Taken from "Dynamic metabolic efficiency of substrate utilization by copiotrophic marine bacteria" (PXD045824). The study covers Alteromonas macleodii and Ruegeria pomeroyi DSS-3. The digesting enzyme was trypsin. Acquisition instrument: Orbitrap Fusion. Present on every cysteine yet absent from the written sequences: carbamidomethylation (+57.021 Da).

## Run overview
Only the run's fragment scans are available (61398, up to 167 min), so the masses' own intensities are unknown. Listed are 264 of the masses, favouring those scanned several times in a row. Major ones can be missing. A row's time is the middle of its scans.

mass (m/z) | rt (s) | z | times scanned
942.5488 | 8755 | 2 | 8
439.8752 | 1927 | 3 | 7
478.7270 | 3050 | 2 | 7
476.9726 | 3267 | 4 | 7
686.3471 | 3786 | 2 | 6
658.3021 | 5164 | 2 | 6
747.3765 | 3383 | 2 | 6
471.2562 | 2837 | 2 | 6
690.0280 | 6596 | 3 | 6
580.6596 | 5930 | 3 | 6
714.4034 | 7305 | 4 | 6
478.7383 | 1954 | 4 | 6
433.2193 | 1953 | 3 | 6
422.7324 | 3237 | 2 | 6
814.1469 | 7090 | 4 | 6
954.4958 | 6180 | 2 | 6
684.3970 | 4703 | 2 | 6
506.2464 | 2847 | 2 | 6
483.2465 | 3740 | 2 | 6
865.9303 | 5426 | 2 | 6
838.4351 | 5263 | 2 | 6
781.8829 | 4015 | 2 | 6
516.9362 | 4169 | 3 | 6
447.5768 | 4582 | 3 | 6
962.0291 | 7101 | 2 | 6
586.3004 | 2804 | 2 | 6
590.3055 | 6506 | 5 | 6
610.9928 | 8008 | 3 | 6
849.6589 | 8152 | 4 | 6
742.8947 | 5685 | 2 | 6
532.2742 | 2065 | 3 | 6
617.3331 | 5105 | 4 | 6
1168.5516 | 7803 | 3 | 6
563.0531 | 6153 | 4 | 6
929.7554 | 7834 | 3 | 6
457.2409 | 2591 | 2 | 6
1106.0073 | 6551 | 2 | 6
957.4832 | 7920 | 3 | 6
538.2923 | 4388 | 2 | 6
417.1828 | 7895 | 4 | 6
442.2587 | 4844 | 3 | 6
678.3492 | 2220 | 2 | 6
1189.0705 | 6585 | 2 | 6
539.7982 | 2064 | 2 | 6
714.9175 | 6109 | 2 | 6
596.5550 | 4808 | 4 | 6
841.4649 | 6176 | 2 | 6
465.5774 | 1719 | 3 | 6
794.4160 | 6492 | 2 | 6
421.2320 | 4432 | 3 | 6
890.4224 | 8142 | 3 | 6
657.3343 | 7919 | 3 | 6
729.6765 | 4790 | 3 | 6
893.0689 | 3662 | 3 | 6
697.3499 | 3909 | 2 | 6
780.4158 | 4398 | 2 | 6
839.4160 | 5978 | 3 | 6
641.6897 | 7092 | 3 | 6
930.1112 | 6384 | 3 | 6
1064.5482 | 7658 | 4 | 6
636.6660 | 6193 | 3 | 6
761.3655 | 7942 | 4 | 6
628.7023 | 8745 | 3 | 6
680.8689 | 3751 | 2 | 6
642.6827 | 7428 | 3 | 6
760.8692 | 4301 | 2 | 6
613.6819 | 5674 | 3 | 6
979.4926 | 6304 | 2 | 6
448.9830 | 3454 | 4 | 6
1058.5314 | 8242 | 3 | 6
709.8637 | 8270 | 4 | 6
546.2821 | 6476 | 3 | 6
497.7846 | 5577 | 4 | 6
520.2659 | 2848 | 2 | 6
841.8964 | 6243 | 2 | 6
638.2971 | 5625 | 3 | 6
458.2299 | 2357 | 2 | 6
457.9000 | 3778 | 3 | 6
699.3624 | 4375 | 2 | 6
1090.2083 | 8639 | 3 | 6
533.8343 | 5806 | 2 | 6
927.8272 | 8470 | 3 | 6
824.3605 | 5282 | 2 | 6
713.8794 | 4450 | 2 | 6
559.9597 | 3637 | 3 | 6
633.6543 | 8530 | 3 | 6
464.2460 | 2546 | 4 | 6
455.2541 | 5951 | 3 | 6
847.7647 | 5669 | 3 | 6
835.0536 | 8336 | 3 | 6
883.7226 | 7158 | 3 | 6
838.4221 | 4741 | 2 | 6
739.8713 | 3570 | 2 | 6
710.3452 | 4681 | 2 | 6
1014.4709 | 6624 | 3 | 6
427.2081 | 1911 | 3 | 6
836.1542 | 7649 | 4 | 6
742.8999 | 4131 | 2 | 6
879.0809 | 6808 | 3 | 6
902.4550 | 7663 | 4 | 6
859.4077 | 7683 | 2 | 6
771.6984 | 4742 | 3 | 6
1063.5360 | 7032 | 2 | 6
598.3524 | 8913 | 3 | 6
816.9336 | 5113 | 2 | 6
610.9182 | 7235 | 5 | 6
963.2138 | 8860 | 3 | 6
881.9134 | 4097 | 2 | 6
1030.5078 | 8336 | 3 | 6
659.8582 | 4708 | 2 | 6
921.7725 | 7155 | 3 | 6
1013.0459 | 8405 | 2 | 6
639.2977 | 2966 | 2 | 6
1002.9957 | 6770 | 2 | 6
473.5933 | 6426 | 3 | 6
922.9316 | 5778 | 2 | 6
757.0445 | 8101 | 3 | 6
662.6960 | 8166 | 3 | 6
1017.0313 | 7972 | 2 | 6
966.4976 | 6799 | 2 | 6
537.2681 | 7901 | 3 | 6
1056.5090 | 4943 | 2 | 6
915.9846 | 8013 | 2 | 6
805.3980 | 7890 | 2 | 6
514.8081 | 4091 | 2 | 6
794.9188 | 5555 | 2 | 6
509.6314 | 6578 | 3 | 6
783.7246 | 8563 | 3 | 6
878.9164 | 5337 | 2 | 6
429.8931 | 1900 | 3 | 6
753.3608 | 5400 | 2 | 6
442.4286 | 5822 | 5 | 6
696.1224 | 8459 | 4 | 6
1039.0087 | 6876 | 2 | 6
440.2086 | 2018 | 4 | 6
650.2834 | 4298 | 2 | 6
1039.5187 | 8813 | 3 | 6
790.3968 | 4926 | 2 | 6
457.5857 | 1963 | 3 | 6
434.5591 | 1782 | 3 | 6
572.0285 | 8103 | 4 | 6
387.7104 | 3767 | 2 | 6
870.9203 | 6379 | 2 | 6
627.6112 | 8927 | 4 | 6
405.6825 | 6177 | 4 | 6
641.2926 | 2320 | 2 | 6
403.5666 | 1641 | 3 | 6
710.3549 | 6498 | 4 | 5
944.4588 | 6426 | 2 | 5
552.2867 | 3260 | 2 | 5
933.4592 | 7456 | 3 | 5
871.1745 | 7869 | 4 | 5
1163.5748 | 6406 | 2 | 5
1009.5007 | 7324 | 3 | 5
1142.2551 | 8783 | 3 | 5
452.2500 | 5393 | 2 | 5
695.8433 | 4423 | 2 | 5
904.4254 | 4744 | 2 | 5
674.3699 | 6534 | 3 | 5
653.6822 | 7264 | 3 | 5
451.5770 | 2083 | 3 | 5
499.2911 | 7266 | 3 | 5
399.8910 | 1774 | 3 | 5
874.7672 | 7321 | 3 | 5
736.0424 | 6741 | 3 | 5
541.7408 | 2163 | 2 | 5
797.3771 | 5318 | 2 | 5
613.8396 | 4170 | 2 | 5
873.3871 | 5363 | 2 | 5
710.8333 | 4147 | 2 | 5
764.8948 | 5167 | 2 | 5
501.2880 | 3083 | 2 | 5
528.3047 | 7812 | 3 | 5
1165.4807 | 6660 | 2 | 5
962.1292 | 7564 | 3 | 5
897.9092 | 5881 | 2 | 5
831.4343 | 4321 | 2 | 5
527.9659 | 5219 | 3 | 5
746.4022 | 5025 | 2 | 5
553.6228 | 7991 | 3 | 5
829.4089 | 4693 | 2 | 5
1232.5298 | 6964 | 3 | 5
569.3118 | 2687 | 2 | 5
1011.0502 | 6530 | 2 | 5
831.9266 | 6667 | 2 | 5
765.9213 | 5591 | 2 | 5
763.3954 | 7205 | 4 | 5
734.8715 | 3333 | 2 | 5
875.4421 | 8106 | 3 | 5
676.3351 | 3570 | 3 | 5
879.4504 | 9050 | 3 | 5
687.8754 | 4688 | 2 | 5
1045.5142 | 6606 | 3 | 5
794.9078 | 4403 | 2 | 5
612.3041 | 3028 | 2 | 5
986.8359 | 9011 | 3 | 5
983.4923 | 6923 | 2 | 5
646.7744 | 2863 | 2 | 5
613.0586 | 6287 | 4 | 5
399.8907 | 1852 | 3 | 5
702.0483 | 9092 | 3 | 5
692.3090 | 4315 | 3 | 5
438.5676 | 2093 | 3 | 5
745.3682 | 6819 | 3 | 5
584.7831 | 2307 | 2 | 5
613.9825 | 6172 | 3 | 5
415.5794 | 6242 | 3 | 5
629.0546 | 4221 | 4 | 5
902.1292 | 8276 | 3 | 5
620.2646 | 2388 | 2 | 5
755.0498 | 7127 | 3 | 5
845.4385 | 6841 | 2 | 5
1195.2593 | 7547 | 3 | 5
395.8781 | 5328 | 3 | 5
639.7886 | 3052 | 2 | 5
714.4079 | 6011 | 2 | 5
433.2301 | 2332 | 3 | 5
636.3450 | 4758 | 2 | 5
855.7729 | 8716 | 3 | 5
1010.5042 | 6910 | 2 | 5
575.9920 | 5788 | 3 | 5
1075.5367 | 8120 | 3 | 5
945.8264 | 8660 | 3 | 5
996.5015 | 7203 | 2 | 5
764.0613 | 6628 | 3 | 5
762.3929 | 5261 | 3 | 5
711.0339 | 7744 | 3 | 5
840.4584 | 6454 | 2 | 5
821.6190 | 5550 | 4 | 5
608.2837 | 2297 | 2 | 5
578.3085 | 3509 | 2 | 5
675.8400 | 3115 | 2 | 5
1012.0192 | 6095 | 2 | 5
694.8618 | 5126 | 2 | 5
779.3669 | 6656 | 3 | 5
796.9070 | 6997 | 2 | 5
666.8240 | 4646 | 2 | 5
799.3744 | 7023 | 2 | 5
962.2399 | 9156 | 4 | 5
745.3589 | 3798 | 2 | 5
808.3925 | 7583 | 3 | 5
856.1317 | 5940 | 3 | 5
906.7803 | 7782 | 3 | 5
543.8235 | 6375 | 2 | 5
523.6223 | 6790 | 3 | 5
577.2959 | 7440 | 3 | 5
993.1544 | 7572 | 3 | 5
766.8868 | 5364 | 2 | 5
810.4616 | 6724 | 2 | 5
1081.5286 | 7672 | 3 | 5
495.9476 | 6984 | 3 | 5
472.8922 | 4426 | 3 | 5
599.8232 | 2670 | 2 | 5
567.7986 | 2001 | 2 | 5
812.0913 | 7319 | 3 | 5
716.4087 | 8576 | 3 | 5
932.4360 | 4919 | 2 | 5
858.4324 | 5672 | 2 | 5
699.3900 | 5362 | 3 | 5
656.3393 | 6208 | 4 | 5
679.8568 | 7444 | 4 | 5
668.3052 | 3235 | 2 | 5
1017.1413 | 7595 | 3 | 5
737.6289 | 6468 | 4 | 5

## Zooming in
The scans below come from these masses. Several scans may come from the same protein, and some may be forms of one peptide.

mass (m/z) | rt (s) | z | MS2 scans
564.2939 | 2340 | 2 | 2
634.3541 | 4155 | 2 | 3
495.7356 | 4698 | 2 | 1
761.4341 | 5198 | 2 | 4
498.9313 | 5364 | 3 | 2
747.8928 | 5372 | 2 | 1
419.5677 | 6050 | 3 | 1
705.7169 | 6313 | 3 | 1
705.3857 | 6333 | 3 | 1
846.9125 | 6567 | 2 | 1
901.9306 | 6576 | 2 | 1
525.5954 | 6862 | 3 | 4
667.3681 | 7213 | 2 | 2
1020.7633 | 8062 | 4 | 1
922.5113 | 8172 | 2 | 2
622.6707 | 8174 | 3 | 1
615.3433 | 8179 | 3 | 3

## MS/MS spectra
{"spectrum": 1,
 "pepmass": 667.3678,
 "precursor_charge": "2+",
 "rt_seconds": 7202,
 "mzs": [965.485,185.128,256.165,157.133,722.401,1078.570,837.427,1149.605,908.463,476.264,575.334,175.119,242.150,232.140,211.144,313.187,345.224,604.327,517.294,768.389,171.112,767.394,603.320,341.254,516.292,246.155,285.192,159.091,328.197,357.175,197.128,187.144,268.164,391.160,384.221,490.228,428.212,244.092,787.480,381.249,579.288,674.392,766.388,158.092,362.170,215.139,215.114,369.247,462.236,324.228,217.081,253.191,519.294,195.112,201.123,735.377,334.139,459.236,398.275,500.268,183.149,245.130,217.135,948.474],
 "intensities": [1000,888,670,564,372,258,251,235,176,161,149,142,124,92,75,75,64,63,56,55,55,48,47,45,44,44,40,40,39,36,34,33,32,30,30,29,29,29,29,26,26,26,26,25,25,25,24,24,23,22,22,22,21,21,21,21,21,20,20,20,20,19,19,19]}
Fragment assignments: 157.133 = a2+, 158.092 = y1-NH3+, 171.112 = internal LG, 175.119 = y1+, 185.128 = b2+, 215.114 = y2-NH3+, 217.135 = internal ML-CO, 232.140 = y2+, 242.150 = internal ALG, 244.092 = internal GAD, 245.130 = internal ML, 256.165 = b3+, 313.187 = internal ALGA, 328.197 = y3-NH3+, 334.139 = internal ADF, 341.254 = a4+, 345.224 = y3+, 357.175 = internal LGAD, 362.170 = internal DFV, 369.247 = b4+, 391.160 = internal GADF, 459.236 = y4-NH3+, 476.264 = y4+, 575.334 = y5+, 722.401 = y6+, 837.427 = y7+, 908.463 = y8+, 965.485 = y9+, 1078.570 = y10+, 1149.605 = y11+
Interpretation: ALALGADFVMLGR, probability 0.99
From: FMN-dependent alpha-hydroxy acid dehydrogenase family protein (SPO1172, Q5LU86)

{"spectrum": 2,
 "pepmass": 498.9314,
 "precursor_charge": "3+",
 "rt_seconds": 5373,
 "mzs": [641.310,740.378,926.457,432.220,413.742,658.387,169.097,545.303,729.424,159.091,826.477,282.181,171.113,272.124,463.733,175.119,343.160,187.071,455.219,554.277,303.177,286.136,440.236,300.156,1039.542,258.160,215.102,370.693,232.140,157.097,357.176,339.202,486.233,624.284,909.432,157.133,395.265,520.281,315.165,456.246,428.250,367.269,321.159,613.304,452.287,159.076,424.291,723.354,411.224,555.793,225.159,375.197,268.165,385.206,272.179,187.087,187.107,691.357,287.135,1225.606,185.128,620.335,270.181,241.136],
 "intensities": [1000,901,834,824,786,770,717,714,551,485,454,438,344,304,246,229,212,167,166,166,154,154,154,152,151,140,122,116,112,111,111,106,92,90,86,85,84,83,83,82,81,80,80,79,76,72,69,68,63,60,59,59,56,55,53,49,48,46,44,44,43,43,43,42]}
Fragment assignments: 157.097 = internal GV, 157.133 = internal AL-CO, 159.076 = internal DA-CO, 159.091 = W immonium, 169.097 = internal VS-H2O, 171.113 = b2+, 175.119 = y1+, 185.128 = internal AL, 187.071 = internal DA, 187.107 = internal VS, 215.102 = internal VD, 232.140 = y2+, 270.181 = b3+, 272.124 = internal GVD, 300.156 = internal DAL, 303.177 = y3+, 321.159 = y6++, 343.160 = internal GVDA, 370.693 = y7++, 385.206 = b4+, 428.250 = a5+, 440.236 = y4+, 455.219 = y8-NH3++, 456.246 = b5+, 463.733 = y8++, 486.233 = internal DALW, 554.277 = y5+, 555.793 = y10++, 613.304 = y11++, 624.284 = y6-NH3+, 641.310 = y6+, 691.357 = y13++, 723.354 = y7-NH3+, 740.378 = y7+, 909.432 = y8-NH3+, 926.457 = y8+, 1039.542 = y9+, 1225.606 = y11+
Interpretation: LGVDALWVSNHAGR, probability 0.99
From: FMN-dependent alpha-hydroxy acid dehydrogenase family protein (SPO1172, Q5LU86)
Probably mixed in: GLPALLGAER, 2+, precursor 498.79. Ions: 268.165 = b3+, 339.202 = b4+, 375.197 = y3+, 432.220 = y4+, 452.287 = b5+, 545.303 = y5+, 658.387 = y6+, 729.424 = y7+, 826.477 = y8+

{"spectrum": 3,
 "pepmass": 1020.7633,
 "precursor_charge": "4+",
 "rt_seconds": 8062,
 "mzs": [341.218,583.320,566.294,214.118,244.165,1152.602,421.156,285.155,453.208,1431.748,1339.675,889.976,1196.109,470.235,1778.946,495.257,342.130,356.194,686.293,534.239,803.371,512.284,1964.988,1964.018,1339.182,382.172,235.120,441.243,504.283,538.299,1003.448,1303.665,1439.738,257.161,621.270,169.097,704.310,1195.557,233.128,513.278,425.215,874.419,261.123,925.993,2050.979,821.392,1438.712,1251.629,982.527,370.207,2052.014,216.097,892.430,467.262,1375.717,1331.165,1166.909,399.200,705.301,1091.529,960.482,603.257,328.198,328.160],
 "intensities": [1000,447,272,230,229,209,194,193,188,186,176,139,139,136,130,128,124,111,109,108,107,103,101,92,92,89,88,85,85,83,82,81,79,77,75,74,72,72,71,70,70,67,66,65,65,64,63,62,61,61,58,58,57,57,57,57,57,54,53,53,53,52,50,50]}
Fragment assignments: 169.097 = internal AP, 214.118 = b3+, 216.097 = internal SQ, 233.128 = internal PY-CO, 235.120 = internal PH, 244.165 = y2+, 257.161 = a4+, 261.123 = internal PY, 285.155 = b4+, 328.160 = internal AAAN, 328.198 = a5+, 341.218 = y3+, 342.130 = internal PED, 356.194 = b5+, 370.207 = internal AANI, 421.156 = internal PYC, 453.208 = b6-NH3+, 470.235 = b6+, 504.283 = y4+, 534.239 = internal IPYC, 566.294 = b7-NH3+, 583.320 = b7+, 621.270 = internal PYCLS, 889.976 = y15++, 1152.602 = y20++, 1196.109 = y21++, 1251.629 = y22-NH3++, 1303.665 = y23++, 1339.182 = y24++, 1339.675 = y24++ 13C, 1431.748 = y12+, 1778.946 = y15+
Interpretation: AAAAANIPYCLSTVASQSPEDLAPHIGPQAWFQLYPPK, probability 0.90
From: FMN-dependent alpha-hydroxy acid dehydrogenase family protein (SPO1172, Q5LU86)

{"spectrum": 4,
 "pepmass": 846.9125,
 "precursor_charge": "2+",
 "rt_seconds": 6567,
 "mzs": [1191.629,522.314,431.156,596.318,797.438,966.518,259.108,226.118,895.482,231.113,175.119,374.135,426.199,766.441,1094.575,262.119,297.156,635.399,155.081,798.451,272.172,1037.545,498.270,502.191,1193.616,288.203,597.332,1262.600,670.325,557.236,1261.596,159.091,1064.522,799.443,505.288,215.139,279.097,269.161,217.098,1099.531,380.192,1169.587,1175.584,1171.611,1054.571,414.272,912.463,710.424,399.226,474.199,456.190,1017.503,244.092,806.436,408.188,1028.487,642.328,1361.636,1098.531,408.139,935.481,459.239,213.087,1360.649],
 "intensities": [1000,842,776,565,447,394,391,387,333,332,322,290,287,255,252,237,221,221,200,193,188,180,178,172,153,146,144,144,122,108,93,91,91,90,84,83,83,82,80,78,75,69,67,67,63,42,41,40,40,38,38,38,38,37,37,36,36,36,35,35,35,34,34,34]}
Fragment assignments: 155.081 = internal PG, 175.119 = y1+, 226.118 = internal GAP, 231.113 = a2+, 244.092 = internal DGA, 259.108 = b2+, 288.203 = y2+, 297.156 = internal APGA, 374.135 = b3+, 426.199 = internal PGAAE, 431.156 = b4+, 474.199 = a5+, 502.191 = b5+, 505.288 = y4-NH3+, 522.314 = y4+, 557.236 = internal PGAAEM, 596.318 = y11++, 635.399 = y5+, 766.441 = y6+, 895.482 = y7+, 966.518 = y8+, 1094.575 = y10+, 1191.629 = y11+
Interpretation: [Gln->pyro-Glu]-QFDGAPGAAEMLPHIR, probability 0.99
From: FMN-dependent alpha-hydroxy acid dehydrogenase family protein (SPO1172, Q5LU86)
Probably mixed in: YDELDGTWLVPEPR, 2+, precursor 845.41. Ions: 272.172 = y2+, 279.097 = b2+, 408.139 = b3+, 498.270 = y4+, 597.332 = y5+, 710.424 = y6+, 1054.571 = y9+, 1169.587 = y10+

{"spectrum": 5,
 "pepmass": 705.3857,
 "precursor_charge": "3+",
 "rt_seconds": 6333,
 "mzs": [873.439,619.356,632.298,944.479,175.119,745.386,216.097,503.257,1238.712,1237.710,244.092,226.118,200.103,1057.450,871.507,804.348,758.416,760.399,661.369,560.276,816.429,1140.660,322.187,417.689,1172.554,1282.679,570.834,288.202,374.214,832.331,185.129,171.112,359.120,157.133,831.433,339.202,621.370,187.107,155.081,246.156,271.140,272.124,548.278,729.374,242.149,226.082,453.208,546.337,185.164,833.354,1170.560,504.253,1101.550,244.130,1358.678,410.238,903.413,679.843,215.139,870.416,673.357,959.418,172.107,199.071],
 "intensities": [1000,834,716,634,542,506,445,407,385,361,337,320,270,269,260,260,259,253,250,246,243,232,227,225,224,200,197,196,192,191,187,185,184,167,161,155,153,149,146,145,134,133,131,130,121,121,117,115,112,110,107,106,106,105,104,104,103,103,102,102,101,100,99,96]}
Fragment assignments: 175.119 = y1+, 288.202 = y2+, 322.187 = internal AHI, 504.253 = internal PPTAH, 546.337 = y4-H2O+, 570.834 = y10++, 619.356 = y11++, 621.370 = y5+, 632.298 = b6-H2O+, 871.507 = y7+, 1140.660 = y10+, 1237.710 = y11+, 1238.712 = y11+ 13C
Interpretation: YSQGLTNLPPTAHIGYLLR, probability 0.90
From: FMN-dependent alpha-hydroxy acid dehydrogenase family protein (SPO1172, Q5LU86)
Probably mixed in: NEDMDKVPGALAGALEEAQR, 3+, precursor 705.34. Ions: 244.092 = b2+, 359.120 = b3+, 374.214 = y3+, 503.257 = y4+, 745.386 = y6+, 873.439 = y8+, 944.479 = y9+, 1282.679 = y13+

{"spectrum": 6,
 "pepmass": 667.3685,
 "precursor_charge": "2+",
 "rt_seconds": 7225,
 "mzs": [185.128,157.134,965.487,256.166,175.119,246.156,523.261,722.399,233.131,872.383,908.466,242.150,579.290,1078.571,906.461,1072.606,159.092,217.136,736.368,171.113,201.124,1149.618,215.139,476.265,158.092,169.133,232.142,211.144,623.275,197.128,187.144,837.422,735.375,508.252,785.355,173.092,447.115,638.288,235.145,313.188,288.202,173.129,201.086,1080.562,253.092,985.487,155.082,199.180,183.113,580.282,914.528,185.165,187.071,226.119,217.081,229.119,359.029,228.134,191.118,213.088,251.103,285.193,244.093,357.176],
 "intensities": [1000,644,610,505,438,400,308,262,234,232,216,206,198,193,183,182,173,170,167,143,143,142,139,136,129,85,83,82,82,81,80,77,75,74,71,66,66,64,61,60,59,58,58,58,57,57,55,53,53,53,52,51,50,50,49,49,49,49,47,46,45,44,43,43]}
Same precursor as scan 1 and at about the same time. The peaks in common include that scan's y2+, y4+, y6+, y7+, y8+, y9+, y10+ and y11+.
Fragment assignments: 157.134 = a2+, 158.092 = y1-NH3+, 171.113 = internal LG, 175.119 = y1+, 185.128 = b2+, 187.071 = internal AD, 232.142 = y2+, 242.150 = internal ALG, 244.093 = internal GAD, 256.166 = b3+, 313.188 = internal ALGA, 357.176 = internal LGAD, 476.265 = y4+, 722.399 = y6+, 837.422 = y7+, 908.466 = y8+, 965.487 = y9+, 1078.571 = y10+, 1149.618 = y11+
Interpretation: ALALGADFVMLGR, probability 0.99
From: FMN-dependent alpha-hydroxy acid dehydrogenase family protein (SPO1172, Q5LU86)

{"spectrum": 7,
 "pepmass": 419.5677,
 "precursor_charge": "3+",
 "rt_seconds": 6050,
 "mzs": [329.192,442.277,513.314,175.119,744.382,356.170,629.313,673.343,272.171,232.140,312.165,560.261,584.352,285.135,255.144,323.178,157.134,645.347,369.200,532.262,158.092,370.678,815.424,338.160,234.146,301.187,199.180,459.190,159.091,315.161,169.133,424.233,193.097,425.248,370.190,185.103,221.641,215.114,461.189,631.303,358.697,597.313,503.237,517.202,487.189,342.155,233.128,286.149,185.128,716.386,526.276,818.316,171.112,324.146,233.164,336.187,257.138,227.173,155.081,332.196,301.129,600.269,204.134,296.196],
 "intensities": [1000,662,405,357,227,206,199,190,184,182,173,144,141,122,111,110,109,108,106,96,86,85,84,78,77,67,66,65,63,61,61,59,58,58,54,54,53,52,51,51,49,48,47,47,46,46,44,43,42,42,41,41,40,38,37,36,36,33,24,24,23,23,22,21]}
Fragment assignments: 155.081 = internal GP, 157.134 = internal LA-CO, 158.092 = y1-NH3+, 171.112 = internal GL, 175.119 = y1+, 185.128 = internal LA, 221.641 = y4++, 255.144 = y2-NH3+, 257.138 = internal FH-CO, 272.171 = y2+, 285.135 = internal FH, 312.165 = y3-NH3+, 329.192 = y3+, 338.160 = b3-H2O+, 342.155 = internal HFG, 356.170 = b3+, 425.248 = y4-NH3+, 442.277 = y4+, 503.237 = b4+, 513.314 = y5+, 532.262 = a5+, 560.261 = b5+, 584.352 = y6+, 645.347 = a6+, 673.343 = b6+, 716.386 = a7+, 744.382 = b7+, 815.424 = b8+
Interpretation: AFHFGLAALGPR, probability 0.99
From: FMN-dependent alpha-hydroxy acid dehydrogenase family protein (SPO1172, Q5LU86)

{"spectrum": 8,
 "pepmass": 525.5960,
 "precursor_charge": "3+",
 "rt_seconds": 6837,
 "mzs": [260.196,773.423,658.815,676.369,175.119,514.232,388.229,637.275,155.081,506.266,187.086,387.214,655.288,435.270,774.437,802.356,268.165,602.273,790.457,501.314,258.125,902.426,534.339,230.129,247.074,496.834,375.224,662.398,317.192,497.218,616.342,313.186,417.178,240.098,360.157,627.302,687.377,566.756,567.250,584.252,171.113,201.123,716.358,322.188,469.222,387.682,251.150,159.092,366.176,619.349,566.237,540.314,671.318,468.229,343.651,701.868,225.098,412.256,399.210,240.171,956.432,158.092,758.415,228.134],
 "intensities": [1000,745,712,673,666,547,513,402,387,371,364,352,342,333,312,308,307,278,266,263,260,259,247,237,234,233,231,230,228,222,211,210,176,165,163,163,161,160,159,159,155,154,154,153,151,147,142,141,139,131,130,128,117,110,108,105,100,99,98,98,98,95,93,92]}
Fragment assignments: 247.074 = b2+, 260.196 = y2+, 268.165 = internal PGI, 360.157 = b3+, 366.176 = internal DLH, 375.224 = y3+, 387.214 = y7++, 417.178 = internal GIMD, 469.222 = a4+, 497.218 = b4+, 506.266 = y4+, 514.232 = internal PGIMD, 566.237 = b5-H2O+, 584.252 = b5+, 619.349 = y5+, 637.275 = b6-H2O+, 655.288 = b6+, 676.369 = y6+, 773.423 = y7+, 802.356 = b7+, 956.432 = b9+
Interpretation: MDLHSAFPGIMDLK, probability 0.99
From: FMN-dependent alpha-hydroxy acid dehydrogenase family protein (SPO1172, Q5LU86)

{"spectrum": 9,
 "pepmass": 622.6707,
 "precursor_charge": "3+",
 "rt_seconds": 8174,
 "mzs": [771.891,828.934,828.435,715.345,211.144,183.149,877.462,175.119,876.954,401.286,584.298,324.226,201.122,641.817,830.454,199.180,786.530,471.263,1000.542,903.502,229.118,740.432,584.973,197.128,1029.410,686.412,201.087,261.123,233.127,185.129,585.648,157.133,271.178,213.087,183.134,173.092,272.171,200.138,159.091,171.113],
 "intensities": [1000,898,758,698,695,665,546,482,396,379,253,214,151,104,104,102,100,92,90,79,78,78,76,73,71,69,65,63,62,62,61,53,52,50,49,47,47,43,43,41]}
Fragment assignments: 171.113 = internal GL, 175.119 = y1+, 183.149 = a2+, 201.122 = internal LD-CO, 211.144 = b2+, 229.118 = internal LD, 271.178 = y2-NH3+, 324.226 = b3+, 401.286 = y3+, 584.298 = y11++, 584.973 = y16+++, 641.817 = y12++, 686.412 = y6+, 715.345 = y13++, 771.891 = y14++, 828.435 = y15++, 828.934 = y15++ 13C, 876.954 = y16++, 877.462 = y16++ 13C
Interpretation: LPLIFDSGVESGLDILR and a sodium ion in place of a proton (+21.982 Da), position not fixed by the fragments, probability 0.90
From: FMN-dependent alpha-hydroxy acid dehydrogenase family protein (SPO1172, Q5LU86)

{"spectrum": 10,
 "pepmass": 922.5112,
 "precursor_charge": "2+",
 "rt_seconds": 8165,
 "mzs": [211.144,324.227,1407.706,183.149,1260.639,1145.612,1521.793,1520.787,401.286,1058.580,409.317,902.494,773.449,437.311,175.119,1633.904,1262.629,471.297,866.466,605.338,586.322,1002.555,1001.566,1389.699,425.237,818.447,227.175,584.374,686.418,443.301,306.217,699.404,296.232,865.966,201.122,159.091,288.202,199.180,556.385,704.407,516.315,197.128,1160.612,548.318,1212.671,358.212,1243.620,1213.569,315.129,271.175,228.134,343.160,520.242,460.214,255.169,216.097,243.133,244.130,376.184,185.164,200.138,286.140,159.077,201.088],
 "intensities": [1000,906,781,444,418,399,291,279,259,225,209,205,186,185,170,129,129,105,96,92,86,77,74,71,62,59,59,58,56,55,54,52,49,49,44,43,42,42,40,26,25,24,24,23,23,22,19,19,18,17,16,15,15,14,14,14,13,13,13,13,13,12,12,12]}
Relative to scan 9, the neutral mass is about 21.98 Da lighter. Shared peaks include scan 9's b2+, b3+, y1+, y3+ and y6+. Moved by the same mass, divided by the ion's charge: scan 9's y16++ to 865.966.
Fragment assignments: 175.119 = y1+, 183.149 = a2+, 199.180 = internal LI-CO, 211.144 = b2+, 227.175 = internal LI, 244.130 = internal SGV, 271.175 = y2-NH3+, 286.140 = internal GVE, 288.202 = y2+, 296.232 = a3+, 306.217 = b3-H2O+, 324.227 = b3+, 376.184 = internal IFD, 401.286 = y3+, 409.317 = a4+, 437.311 = b4+, 471.297 = internal PLIF, 516.315 = y4+, 556.385 = a5+, 584.374 = b5+, 586.322 = internal PLIFD, 686.418 = y6+, 699.404 = b6+, 773.449 = y7+, 865.966 = y16++, 866.466 = y16++ 13C, 902.494 = y8+, 1001.566 = y9+, 1058.580 = y10+, 1145.612 = y11+, 1243.620 = y12-NH3+, 1260.639 = y12+, 1389.699 = y13-H2O+, 1407.706 = y13+, 1520.787 = y14+, 1521.793 = y14+ 13C
Interpretation: LPLIFDSGVESGLDILR, probability 0.99
From: FMN-dependent alpha-hydroxy acid dehydrogenase family protein (SPO1172, Q5LU86)
Probably mixed in: ELIDNGVTNIPVLDIDNINVGPYIR, 3+, precursor 922.83. Ions: 243.133 = b2+, 548.318 = y4+, 605.338 = y5+, 704.407 = y6+, 818.447 = y7+

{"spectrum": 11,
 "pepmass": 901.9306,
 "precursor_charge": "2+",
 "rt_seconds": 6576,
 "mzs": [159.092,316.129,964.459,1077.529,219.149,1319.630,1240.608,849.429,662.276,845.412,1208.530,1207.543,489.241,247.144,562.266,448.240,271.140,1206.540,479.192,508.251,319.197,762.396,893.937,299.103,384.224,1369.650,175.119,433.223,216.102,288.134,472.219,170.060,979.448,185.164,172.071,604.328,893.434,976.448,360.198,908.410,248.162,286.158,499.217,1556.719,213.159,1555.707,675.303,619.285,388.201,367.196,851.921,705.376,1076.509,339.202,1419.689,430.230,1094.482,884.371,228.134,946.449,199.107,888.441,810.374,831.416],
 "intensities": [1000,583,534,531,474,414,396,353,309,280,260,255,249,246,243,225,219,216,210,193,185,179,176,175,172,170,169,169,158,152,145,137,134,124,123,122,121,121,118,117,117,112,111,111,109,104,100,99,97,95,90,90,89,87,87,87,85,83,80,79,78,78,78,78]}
Fragment assignments: 159.092 = W immonium, 219.149 = a2+, 247.144 = b2+, 248.162 = y2+, 288.134 = internal WE-CO, 316.129 = internal WE, 319.197 = y3+, 430.230 = y4-H2O+, 433.223 = b3+, 448.240 = y4+, 479.192 = internal WEY, 562.266 = b4+, 604.328 = y6+, 705.376 = y7+, 762.396 = y8+, 831.416 = y9-H2O+, 849.429 = y9+, 946.449 = y10-H2O+, 964.459 = y10+, 1077.529 = y11+, 1240.608 = y12+, 1369.650 = y13+, 1555.707 = y14+, 1556.719 = y14+ 13C
Interpretation: FVWEYLDSGTGVEATK as its M+1 isotope, probability 0.90
From: FMN-dependent alpha-hydroxy acid dehydrogenase family protein (SPO1172, Q5LU86)

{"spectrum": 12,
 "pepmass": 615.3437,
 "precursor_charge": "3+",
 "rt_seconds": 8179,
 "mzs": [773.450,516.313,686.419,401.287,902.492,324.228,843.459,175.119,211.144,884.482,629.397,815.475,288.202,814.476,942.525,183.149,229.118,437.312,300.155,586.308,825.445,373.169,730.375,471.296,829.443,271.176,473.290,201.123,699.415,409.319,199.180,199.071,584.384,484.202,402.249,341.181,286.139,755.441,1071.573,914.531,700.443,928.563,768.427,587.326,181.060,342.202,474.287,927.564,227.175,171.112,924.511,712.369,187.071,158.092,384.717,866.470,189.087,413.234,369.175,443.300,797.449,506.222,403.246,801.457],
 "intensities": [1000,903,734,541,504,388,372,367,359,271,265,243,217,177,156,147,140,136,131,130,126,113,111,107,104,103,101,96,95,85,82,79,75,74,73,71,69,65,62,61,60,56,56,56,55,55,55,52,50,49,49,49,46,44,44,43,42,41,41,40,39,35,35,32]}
The same neutral mass as scan 10, at another charge and at about the same time. Shared peaks include that scan's b5+, y1+, y2+, y3+, y4+, y6+, y7+ and y8+.
Fragment assignments: 158.092 = y1-NH3+, 171.112 = internal GL, 175.119 = y1+, 183.149 = a2+, 199.180 = internal LI-CO, 201.123 = internal VE-CO, 211.144 = b2+, 227.175 = internal LI, 229.118 = internal VE, 271.176 = y2-NH3+, 286.139 = internal GVE, 288.202 = y2+, 324.228 = b3+, 342.202 = internal LDI, 373.169 = internal SGVE, 401.287 = y3+, 409.319 = a4+, 437.312 = b4+, 471.296 = internal PLIF, 516.313 = y4+, 584.384 = b5+, 629.397 = y5+, 686.419 = y6+, 755.441 = y7-H2O+, 768.427 = b7-H2O+, 773.450 = y7+, 825.445 = b8-H2O+, 843.459 = b8+, 884.482 = y8-H2O+, 902.492 = y8+, 914.531 = a9+, 924.511 = b9-H2O+, 942.525 = b9+, 1071.573 = b10+
Interpretation: LPLIFDSGVESGLDILR, probability 0.98
From: FMN-dependent alpha-hydroxy acid dehydrogenase family protein (SPO1172, Q5LU86)

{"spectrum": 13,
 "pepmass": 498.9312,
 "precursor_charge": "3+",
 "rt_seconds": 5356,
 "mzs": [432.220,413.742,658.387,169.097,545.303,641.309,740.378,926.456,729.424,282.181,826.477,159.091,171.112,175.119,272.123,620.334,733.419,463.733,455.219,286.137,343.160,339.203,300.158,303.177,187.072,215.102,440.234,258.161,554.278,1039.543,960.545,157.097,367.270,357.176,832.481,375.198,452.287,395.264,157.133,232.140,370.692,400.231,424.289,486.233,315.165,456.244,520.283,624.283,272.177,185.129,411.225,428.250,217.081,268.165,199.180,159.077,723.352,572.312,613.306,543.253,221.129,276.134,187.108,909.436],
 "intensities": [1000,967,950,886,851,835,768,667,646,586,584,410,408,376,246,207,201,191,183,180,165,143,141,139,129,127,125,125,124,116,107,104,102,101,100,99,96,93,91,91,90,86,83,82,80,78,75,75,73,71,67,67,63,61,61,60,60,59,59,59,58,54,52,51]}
Same precursor as scan 2 and at about the same time. Recurring here: that scan's y5+, y6+, y7+, y7++, y8+, y8++, y9+ and y11++.
Fragment assignments: 159.091 = W immonium, 171.112 = b2+, 175.119 = y1+, 232.140 = y2+, 272.123 = internal GVD, 286.137 = internal VDA, 303.177 = y3+, 343.160 = internal GVDA, 370.692 = y7++, 428.250 = a5+, 440.234 = y4+, 455.219 = y8-NH3++, 456.244 = b5+, 463.733 = y8++, 486.233 = internal DALW, 554.278 = y5+, 613.306 = y11++, 624.283 = y6-NH3+, 641.309 = y6+, 723.352 = y7-NH3+, 740.378 = y7+, 909.436 = y8-NH3+, 926.456 = y8+, 1039.543 = y9+
Interpretation: LGVDALWVSNHAGR, probability 0.99
From: FMN-dependent alpha-hydroxy acid dehydrogenase family protein (SPO1172, Q5LU86)
Probably mixed in: GLPALLGAER, 2+, precursor 498.79. Ions: 268.165 = b3+, 339.203 = b4+, 375.198 = y3+, 432.220 = y4+, 452.287 = b5+, 545.303 = y5+, 658.387 = y6+, 729.424 = y7+, 826.477 = y8+

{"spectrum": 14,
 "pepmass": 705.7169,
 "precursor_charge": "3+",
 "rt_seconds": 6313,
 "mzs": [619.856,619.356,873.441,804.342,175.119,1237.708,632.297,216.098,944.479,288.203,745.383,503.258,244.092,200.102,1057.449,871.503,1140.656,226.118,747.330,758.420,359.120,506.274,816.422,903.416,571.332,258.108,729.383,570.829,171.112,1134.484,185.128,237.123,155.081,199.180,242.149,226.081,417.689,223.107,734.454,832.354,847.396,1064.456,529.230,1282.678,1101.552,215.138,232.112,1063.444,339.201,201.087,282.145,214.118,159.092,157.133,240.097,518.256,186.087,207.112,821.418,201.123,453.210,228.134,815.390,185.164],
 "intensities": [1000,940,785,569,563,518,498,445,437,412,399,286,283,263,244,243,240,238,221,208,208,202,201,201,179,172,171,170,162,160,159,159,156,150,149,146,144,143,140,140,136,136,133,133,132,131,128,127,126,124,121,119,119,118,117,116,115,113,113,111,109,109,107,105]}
Fragment assignments: 175.119 = y1+, 223.107 = a2+, 288.203 = y2+, 570.829 = y10++, 571.332 = y10++ 13C, 619.356 = y11++, 619.856 = y11++ 13C, 632.297 = b6-H2O+, 734.454 = y6+, 747.330 = b7-NH3+, 1140.656 = y10+, 1237.708 = y11+
Interpretation: YSQGLTNLPPTAHIGYLLR as its M+1 isotope, probability 0.85
From: FMN-dependent alpha-hydroxy acid dehydrogenase family protein (SPO1172, Q5LU86)

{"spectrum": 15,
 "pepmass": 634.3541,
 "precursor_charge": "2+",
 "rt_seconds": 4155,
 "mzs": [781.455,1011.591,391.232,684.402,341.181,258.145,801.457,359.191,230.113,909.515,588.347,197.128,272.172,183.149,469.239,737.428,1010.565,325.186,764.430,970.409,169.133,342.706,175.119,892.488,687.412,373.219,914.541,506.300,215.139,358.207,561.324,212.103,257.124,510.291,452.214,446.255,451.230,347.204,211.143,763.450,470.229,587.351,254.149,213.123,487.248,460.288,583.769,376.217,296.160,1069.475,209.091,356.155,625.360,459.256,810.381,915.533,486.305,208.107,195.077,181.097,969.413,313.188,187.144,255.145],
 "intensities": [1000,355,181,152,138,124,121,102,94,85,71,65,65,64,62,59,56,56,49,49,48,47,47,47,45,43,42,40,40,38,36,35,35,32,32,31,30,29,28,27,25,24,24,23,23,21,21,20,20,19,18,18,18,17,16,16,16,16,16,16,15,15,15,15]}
Fragment assignments: 175.119 = y1+, 187.144 = internal LT-CO, 197.128 = internal LT-H2O, 212.103 = internal TQ-H2O, 215.139 = internal LT, 230.113 = internal TQ, 255.145 = y2-NH3+, 258.145 = b3+, 272.172 = y2+, 296.160 = internal PPT, 341.181 = b4-H2O+, 342.706 = y6++, 359.191 = b4+, 373.219 = y3+, 391.232 = y7++, 446.255 = y8-H2O++, 459.256 = a5+, 469.239 = b5-H2O+, 470.229 = b5-NH3+, 486.305 = y4+, 487.248 = b5+, 510.291 = internal PPTLT, 587.351 = y5+, 684.402 = y6+, 763.450 = y7-H2O+, 764.430 = y7-NH3+, 781.455 = y7+, 892.488 = y8-NH3+, 909.515 = y8+, 1010.565 = y9+
Interpretation: SGLTQPPTLTPR, probability 0.99
From: FMN-dependent alpha-hydroxy acid dehydrogenase family protein (SPO1172, Q5LU86)

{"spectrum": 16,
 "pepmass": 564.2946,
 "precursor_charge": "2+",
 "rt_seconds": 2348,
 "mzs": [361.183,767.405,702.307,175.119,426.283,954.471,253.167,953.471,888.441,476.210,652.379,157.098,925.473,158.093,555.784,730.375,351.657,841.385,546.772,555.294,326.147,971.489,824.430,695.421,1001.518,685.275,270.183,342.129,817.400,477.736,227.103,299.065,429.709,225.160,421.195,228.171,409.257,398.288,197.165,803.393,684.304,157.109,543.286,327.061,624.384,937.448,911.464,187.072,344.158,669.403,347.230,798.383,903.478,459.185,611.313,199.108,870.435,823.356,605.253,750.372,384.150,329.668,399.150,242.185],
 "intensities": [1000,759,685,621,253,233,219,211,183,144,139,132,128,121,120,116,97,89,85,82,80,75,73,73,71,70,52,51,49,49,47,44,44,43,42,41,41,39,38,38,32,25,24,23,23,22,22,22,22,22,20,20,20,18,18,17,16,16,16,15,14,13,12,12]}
Fragment assignments: 157.098 = b2+, 157.109 = y1-H2O+, 158.093 = y1-NH3+, 175.119 = y1+, 187.072 = internal GE, 199.108 = internal PE-CO, 227.103 = internal PE, 242.185 = a3+, 253.167 = b5-H2O++, 270.183 = b3+, 342.129 = internal PED, 344.158 = y3-NH3+, 351.657 = y6++, 361.183 = y3+, 398.288 = a4+, 399.150 = internal PEDG, 409.257 = b4-NH3+, 421.195 = y7-NH3++, 426.283 = b4+, 429.709 = y7++, 459.185 = y4-NH3+, 476.210 = y4+, 477.736 = y8-NH3++, 555.294 = p-H2O++, 555.784 = p-NH3++, 605.253 = y5+, 624.384 = a6+, 652.379 = b6+, 685.275 = y6-NH3+, 702.307 = y6+, 750.372 = b7-NH3+, 767.405 = b7+, 824.430 = b8+, 841.385 = y7-NH3+, 925.473 = a9+, 953.471 = b9+, 954.471 = y8-NH3+, 971.489 = y8+
Interpretation: GVLRPEDGER, probability 0.99
From: FMN-dependent alpha-hydroxy acid dehydrogenase family protein (SPO1172, Q5LU86)

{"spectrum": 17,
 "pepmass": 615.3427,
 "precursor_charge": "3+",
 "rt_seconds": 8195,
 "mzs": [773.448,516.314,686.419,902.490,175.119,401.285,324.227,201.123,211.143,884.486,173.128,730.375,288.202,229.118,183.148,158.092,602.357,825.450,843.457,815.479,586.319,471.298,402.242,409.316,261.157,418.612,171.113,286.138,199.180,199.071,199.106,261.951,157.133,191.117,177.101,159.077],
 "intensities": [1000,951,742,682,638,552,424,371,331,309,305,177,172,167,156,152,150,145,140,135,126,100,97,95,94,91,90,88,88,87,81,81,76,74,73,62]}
Same neutral mass as scan 10, at another charge. Shared peaks include that scan's b3+, y1+, y2+, y3+, y4+, y6+, y7+ and y8+.
Fragment assignments: 158.092 = y1-NH3+, 171.113 = internal GL, 175.119 = y1+, 183.148 = a2+, 201.123 = internal VE-CO, 211.143 = b2+, 229.118 = internal VE, 261.157 = internal IF, 286.138 = internal GVE, 288.202 = y2+, 324.227 = b3+, 401.285 = y3+, 471.298 = internal PLIF, 516.314 = y4+, 586.319 = internal PLIFD, 686.419 = y6+, 773.448 = y7+, 825.450 = b8-H2O+, 843.457 = b8+, 884.486 = y8-H2O+, 902.490 = y8+
Interpretation: LPLIFDSGVESGLDILR, probability 0.99
From: FMN-dependent alpha-hydroxy acid dehydrogenase family protein (SPO1172, Q5LU86)

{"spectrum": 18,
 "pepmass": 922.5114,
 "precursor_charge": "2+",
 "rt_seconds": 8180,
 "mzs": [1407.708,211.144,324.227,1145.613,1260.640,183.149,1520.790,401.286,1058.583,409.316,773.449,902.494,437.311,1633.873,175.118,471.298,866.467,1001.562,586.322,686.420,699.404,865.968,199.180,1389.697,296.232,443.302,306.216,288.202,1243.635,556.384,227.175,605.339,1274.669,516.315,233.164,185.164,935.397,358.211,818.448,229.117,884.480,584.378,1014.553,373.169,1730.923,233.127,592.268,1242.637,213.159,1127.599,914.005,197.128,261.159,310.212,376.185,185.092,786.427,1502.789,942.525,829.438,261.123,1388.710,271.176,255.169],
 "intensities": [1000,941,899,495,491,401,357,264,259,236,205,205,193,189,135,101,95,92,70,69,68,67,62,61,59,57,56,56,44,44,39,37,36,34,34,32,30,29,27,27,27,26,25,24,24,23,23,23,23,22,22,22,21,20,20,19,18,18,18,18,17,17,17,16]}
The same precursor as scan 10 and at about the same time. Recurring here: that scan's y8+, y9+, y10+, y11+, y12+, y13+, y14+ and y16++.
Fragment assignments: 175.118 = y1+, 183.149 = a2+, 199.180 = internal LI-CO, 211.144 = b2+, 227.175 = internal LI, 229.117 = internal VE, 233.164 = internal IF-CO, 261.159 = internal IF, 271.176 = y2-NH3+, 288.202 = y2+, 296.232 = a3+, 306.216 = b3-H2O+, 324.227 = b3+, 373.169 = internal SGVE, 376.185 = internal IFD, 401.286 = y3+, 409.316 = a4+, 437.311 = b4+, 471.298 = internal PLIF, 516.315 = y4+, 556.384 = a5+, 584.378 = b5+, 586.322 = internal PLIFD, 686.420 = y6+, 699.404 = b6+, 773.449 = y7+, 865.968 = y16++, 866.467 = y16++ 13C, 884.480 = y8-H2O+, 902.494 = y8+, 942.525 = b9+, 1001.562 = y9+, 1058.583 = y10+, 1127.599 = y11-H2O+, 1145.613 = y11+, 1242.637 = y12-H2O+, 1260.640 = y12+, 1389.697 = y13-H2O+, 1407.708 = y13+, 1502.789 = y14-H2O+, 1520.790 = y14+, 1633.873 = y15+, 1730.923 = y16+
Interpretation: LPLIFDSGVESGLDILR, probability 0.99
From: FMN-dependent alpha-hydroxy acid dehydrogenase family protein (SPO1172, Q5LU86)

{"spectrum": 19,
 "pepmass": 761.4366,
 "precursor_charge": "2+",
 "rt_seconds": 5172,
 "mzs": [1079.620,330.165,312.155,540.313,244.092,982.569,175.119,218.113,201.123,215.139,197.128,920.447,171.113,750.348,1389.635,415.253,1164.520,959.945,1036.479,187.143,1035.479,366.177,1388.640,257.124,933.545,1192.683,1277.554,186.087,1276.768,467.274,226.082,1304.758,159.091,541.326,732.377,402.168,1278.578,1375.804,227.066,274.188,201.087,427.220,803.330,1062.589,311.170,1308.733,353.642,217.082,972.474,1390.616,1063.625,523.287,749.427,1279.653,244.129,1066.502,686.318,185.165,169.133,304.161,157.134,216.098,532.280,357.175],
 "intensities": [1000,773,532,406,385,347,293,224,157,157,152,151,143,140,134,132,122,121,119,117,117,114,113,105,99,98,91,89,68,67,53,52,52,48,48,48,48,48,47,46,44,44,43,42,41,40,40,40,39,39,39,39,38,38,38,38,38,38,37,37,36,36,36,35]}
Fragment assignments: 187.143 = a2+, 197.128 = b2-H2O+, 201.087 = y2-NH3+, 201.123 = internal LS, 215.139 = b2+, 217.082 = internal TD, 218.113 = y2+, 312.155 = b3-H2O+, 330.165 = b3+, 427.220 = internal TDLP, 982.569 = y9+, 1062.589 = y10-NH3+, 1079.620 = y10+, 1276.768 = a12+, 1304.758 = b12+, 1375.804 = b13+
Interpretation: LTDLPPTRPLSIAQ, probability 0.90
From: FMN-dependent alpha-hydroxy acid dehydrogenase family protein (SPO1172, Q5LU86)

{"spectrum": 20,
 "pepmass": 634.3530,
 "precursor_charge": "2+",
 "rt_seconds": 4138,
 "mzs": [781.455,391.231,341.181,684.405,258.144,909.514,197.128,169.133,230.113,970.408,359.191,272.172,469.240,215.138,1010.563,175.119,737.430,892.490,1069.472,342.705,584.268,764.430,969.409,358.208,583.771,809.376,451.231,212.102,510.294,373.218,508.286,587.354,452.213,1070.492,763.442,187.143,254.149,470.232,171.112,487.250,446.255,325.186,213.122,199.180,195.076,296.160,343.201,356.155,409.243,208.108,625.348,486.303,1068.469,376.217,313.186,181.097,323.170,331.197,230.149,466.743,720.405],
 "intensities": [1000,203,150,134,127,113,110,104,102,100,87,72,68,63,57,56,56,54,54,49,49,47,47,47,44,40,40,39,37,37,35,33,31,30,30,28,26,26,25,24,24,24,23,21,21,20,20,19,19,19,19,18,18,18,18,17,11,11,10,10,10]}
The same precursor as scan 15 and at about the same time. The peaks in common include scan 15's y4+, y5+, y6+, y6++, y7+, y7++, y8+ and y9+.
Fragment assignments: 171.112 = internal GL, 175.119 = y1+, 187.143 = internal LT-CO, 212.102 = internal TQ-H2O, 215.138 = internal LT, 230.113 = internal TQ, 230.149 = a3+, 258.144 = b3+, 272.172 = y2+, 296.160 = internal PPT, 323.170 = internal QPP, 331.197 = a4+, 341.181 = b4-H2O+, 342.705 = y6++, 359.191 = b4+, 373.218 = y3+, 391.231 = y7++, 409.243 = internal PPTL, 446.255 = y8-H2O++, 469.240 = b5-H2O+, 486.303 = y4+, 487.250 = b5+, 510.294 = internal PPTLT, 587.354 = y5+, 625.348 = p-H2O++, 684.405 = y6+, 763.442 = y7-H2O+, 764.430 = y7-NH3+, 781.455 = y7+, 892.490 = y8-NH3+, 909.514 = y8+, 1010.563 = y9+
Interpretation: SGLTQPPTLTPR, probability 0.99
From: FMN-dependent alpha-hydroxy acid dehydrogenase family protein (SPO1172, Q5LU86)
Probably mixed in: VPVCGEDYLGR, 2+, precursor 632.80. Ions: 197.128 = b2+, 508.286 = y4+, 809.376 = y7+, 969.409 = y8+, 1068.469 = y9+

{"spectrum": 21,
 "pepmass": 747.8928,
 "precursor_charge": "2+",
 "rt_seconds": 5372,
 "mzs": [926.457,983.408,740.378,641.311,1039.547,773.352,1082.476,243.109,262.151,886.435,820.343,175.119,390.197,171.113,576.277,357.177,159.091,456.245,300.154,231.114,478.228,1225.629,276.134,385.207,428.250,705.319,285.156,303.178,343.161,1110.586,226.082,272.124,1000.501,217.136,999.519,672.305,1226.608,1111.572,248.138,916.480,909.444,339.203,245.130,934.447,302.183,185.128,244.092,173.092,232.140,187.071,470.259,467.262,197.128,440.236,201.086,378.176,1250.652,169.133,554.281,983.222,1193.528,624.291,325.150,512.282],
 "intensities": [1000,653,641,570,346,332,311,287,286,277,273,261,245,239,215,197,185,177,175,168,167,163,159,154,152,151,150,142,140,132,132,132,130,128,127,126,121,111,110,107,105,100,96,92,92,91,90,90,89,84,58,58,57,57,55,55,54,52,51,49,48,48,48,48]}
The same neutral mass as scan 13, in a different charge state and at about the same time. Recurring here: that scan's y2+, y3+, y4+, y5+, y6+, y7+, y8+ and y9+.
Fragment assignments: 159.091 = W immonium, 171.113 = b2+, 175.119 = y1+, 232.140 = y2+, 272.124 = internal GVD, 300.154 = internal DAL, 303.178 = y3+, 343.161 = internal GVDA, 385.207 = b4+, 428.250 = a5+, 440.236 = y4+, 456.245 = b5+, 554.281 = y5+, 624.291 = y6-NH3+, 641.311 = y6+, 740.378 = y7+, 926.457 = y8+, 1039.547 = y9+, 1110.586 = y10+
Interpretation: LGVDALWVSNHAGR, probability 0.99
From: FMN-dependent alpha-hydroxy acid dehydrogenase family protein (SPO1172, Q5LU86)

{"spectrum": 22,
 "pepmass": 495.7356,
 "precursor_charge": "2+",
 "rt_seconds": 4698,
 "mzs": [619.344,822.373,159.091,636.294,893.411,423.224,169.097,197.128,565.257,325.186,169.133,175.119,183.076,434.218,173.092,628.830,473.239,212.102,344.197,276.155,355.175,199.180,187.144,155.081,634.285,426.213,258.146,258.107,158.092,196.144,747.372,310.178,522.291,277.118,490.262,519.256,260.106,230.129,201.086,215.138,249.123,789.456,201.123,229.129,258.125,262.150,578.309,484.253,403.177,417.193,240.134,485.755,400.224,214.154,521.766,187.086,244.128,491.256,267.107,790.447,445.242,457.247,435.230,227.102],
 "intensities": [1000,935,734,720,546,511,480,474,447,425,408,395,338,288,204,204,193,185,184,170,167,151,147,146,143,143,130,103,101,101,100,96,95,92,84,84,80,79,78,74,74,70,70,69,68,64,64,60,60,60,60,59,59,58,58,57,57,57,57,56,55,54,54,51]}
Fragment assignments: 158.092 = y1-NH3+, 159.091 = W immonium, 169.097 = b2+, 175.119 = y1+, 229.129 = y2-NH3+, 230.129 = internal AW-CO, 258.125 = internal AW, 260.106 = internal AMG, 355.175 = b3+, 403.177 = y7-NH3++, 417.193 = y4-NH3+, 426.213 = b4+, 434.218 = y4+, 565.257 = y5+, 636.294 = y6+, 822.373 = y7+, 893.411 = y8+
Interpretation: PAWAMGMAR, probability 0.99
From: FMN-dependent alpha-hydroxy acid dehydrogenase family protein (SPO1172, Q5LU86)

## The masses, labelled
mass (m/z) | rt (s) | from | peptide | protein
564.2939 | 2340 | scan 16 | GVLRPEDGER | FMN-dependent alpha-hydroxy acid dehydrogenase family protein (Q5LU86)
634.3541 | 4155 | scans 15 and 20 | SGLTQPPTLTPR | FMN-dependent alpha-hydroxy acid dehydrogenase family protein (Q5LU86)
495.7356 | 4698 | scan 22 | PAWAMGMAR | FMN-dependent alpha-hydroxy acid dehydrogenase family protein (Q5LU86)
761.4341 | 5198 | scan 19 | LTDLPPTRPLSIAQ | FMN-dependent alpha-hydroxy acid dehydrogenase family protein (Q5LU86)
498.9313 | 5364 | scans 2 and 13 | LGVDALWVSNHAGR | FMN-dependent alpha-hydroxy acid dehydrogenase family protein (Q5LU86)
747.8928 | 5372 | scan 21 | LGVDALWVSNHAGR | FMN-dependent alpha-hydroxy acid dehydrogenase family protein (Q5LU86)
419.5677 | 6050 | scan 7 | AFHFGLAALGPR | FMN-dependent alpha-hydroxy acid dehydrogenase family protein (Q5LU86)
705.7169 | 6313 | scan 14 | YSQGLTNLPPTAHIGYLLR as its M+1 isotope | FMN-dependent alpha-hydroxy acid dehydrogenase family protein (Q5LU86)
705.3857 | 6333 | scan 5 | YSQGLTNLPPTAHIGYLLR | FMN-dependent alpha-hydroxy acid dehydrogenase family protein (Q5LU86)
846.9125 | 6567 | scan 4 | [Gln->pyro-Glu]-QFDGAPGAAEMLPHIR | FMN-dependent alpha-hydroxy acid dehydrogenase family protein (Q5LU86)
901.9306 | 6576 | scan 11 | FVWEYLDSGTGVEATK as its M+1 isotope | FMN-dependent alpha-hydroxy acid dehydrogenase family protein (Q5LU86)
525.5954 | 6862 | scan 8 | MDLHSAFPGIMDLK | FMN-dependent alpha-hydroxy acid dehydrogenase family protein (Q5LU86)
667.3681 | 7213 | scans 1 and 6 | ALALGADFVMLGR | FMN-dependent alpha-hydroxy acid dehydrogenase family protein (Q5LU86)
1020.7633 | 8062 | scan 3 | AAAAANIPYCLSTVASQSPEDLAPHIGPQAWFQLYPPK | FMN-dependent alpha-hydroxy acid dehydrogenase family protein (Q5LU86)
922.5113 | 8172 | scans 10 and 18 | LPLIFDSGVESGLDILR | FMN-dependent alpha-hydroxy acid dehydrogenase family protein (Q5LU86)
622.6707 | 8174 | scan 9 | LPLIFDSGVESGLDILR, carrying a sodium ion in place of a proton (+21.982 Da) at an undetermined site | FMN-dependent alpha-hydroxy acid dehydrogenase family protein (Q5LU86)
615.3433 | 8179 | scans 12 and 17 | LPLIFDSGVESGLDILR | FMN-dependent alpha-hydroxy acid dehydrogenase family protein (Q5LU86)

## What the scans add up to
- Scans 1, 2, 3, 4, 5, 6, 7, 8, 9, 10, 11, 12, 13, 14, 15, 16, 17, 18, 19, 20, 21 and 22: 13 peptides of FMN-dependent alpha-hydroxy acid dehydrogenase family protein (SPO1172, Q5LU86). These scans cover residues 1-14, 24-39, 99-136, 174-185, 194-202, 214-232, 255-264, 268-297, 302-343 and 368-381 of its 381 residues.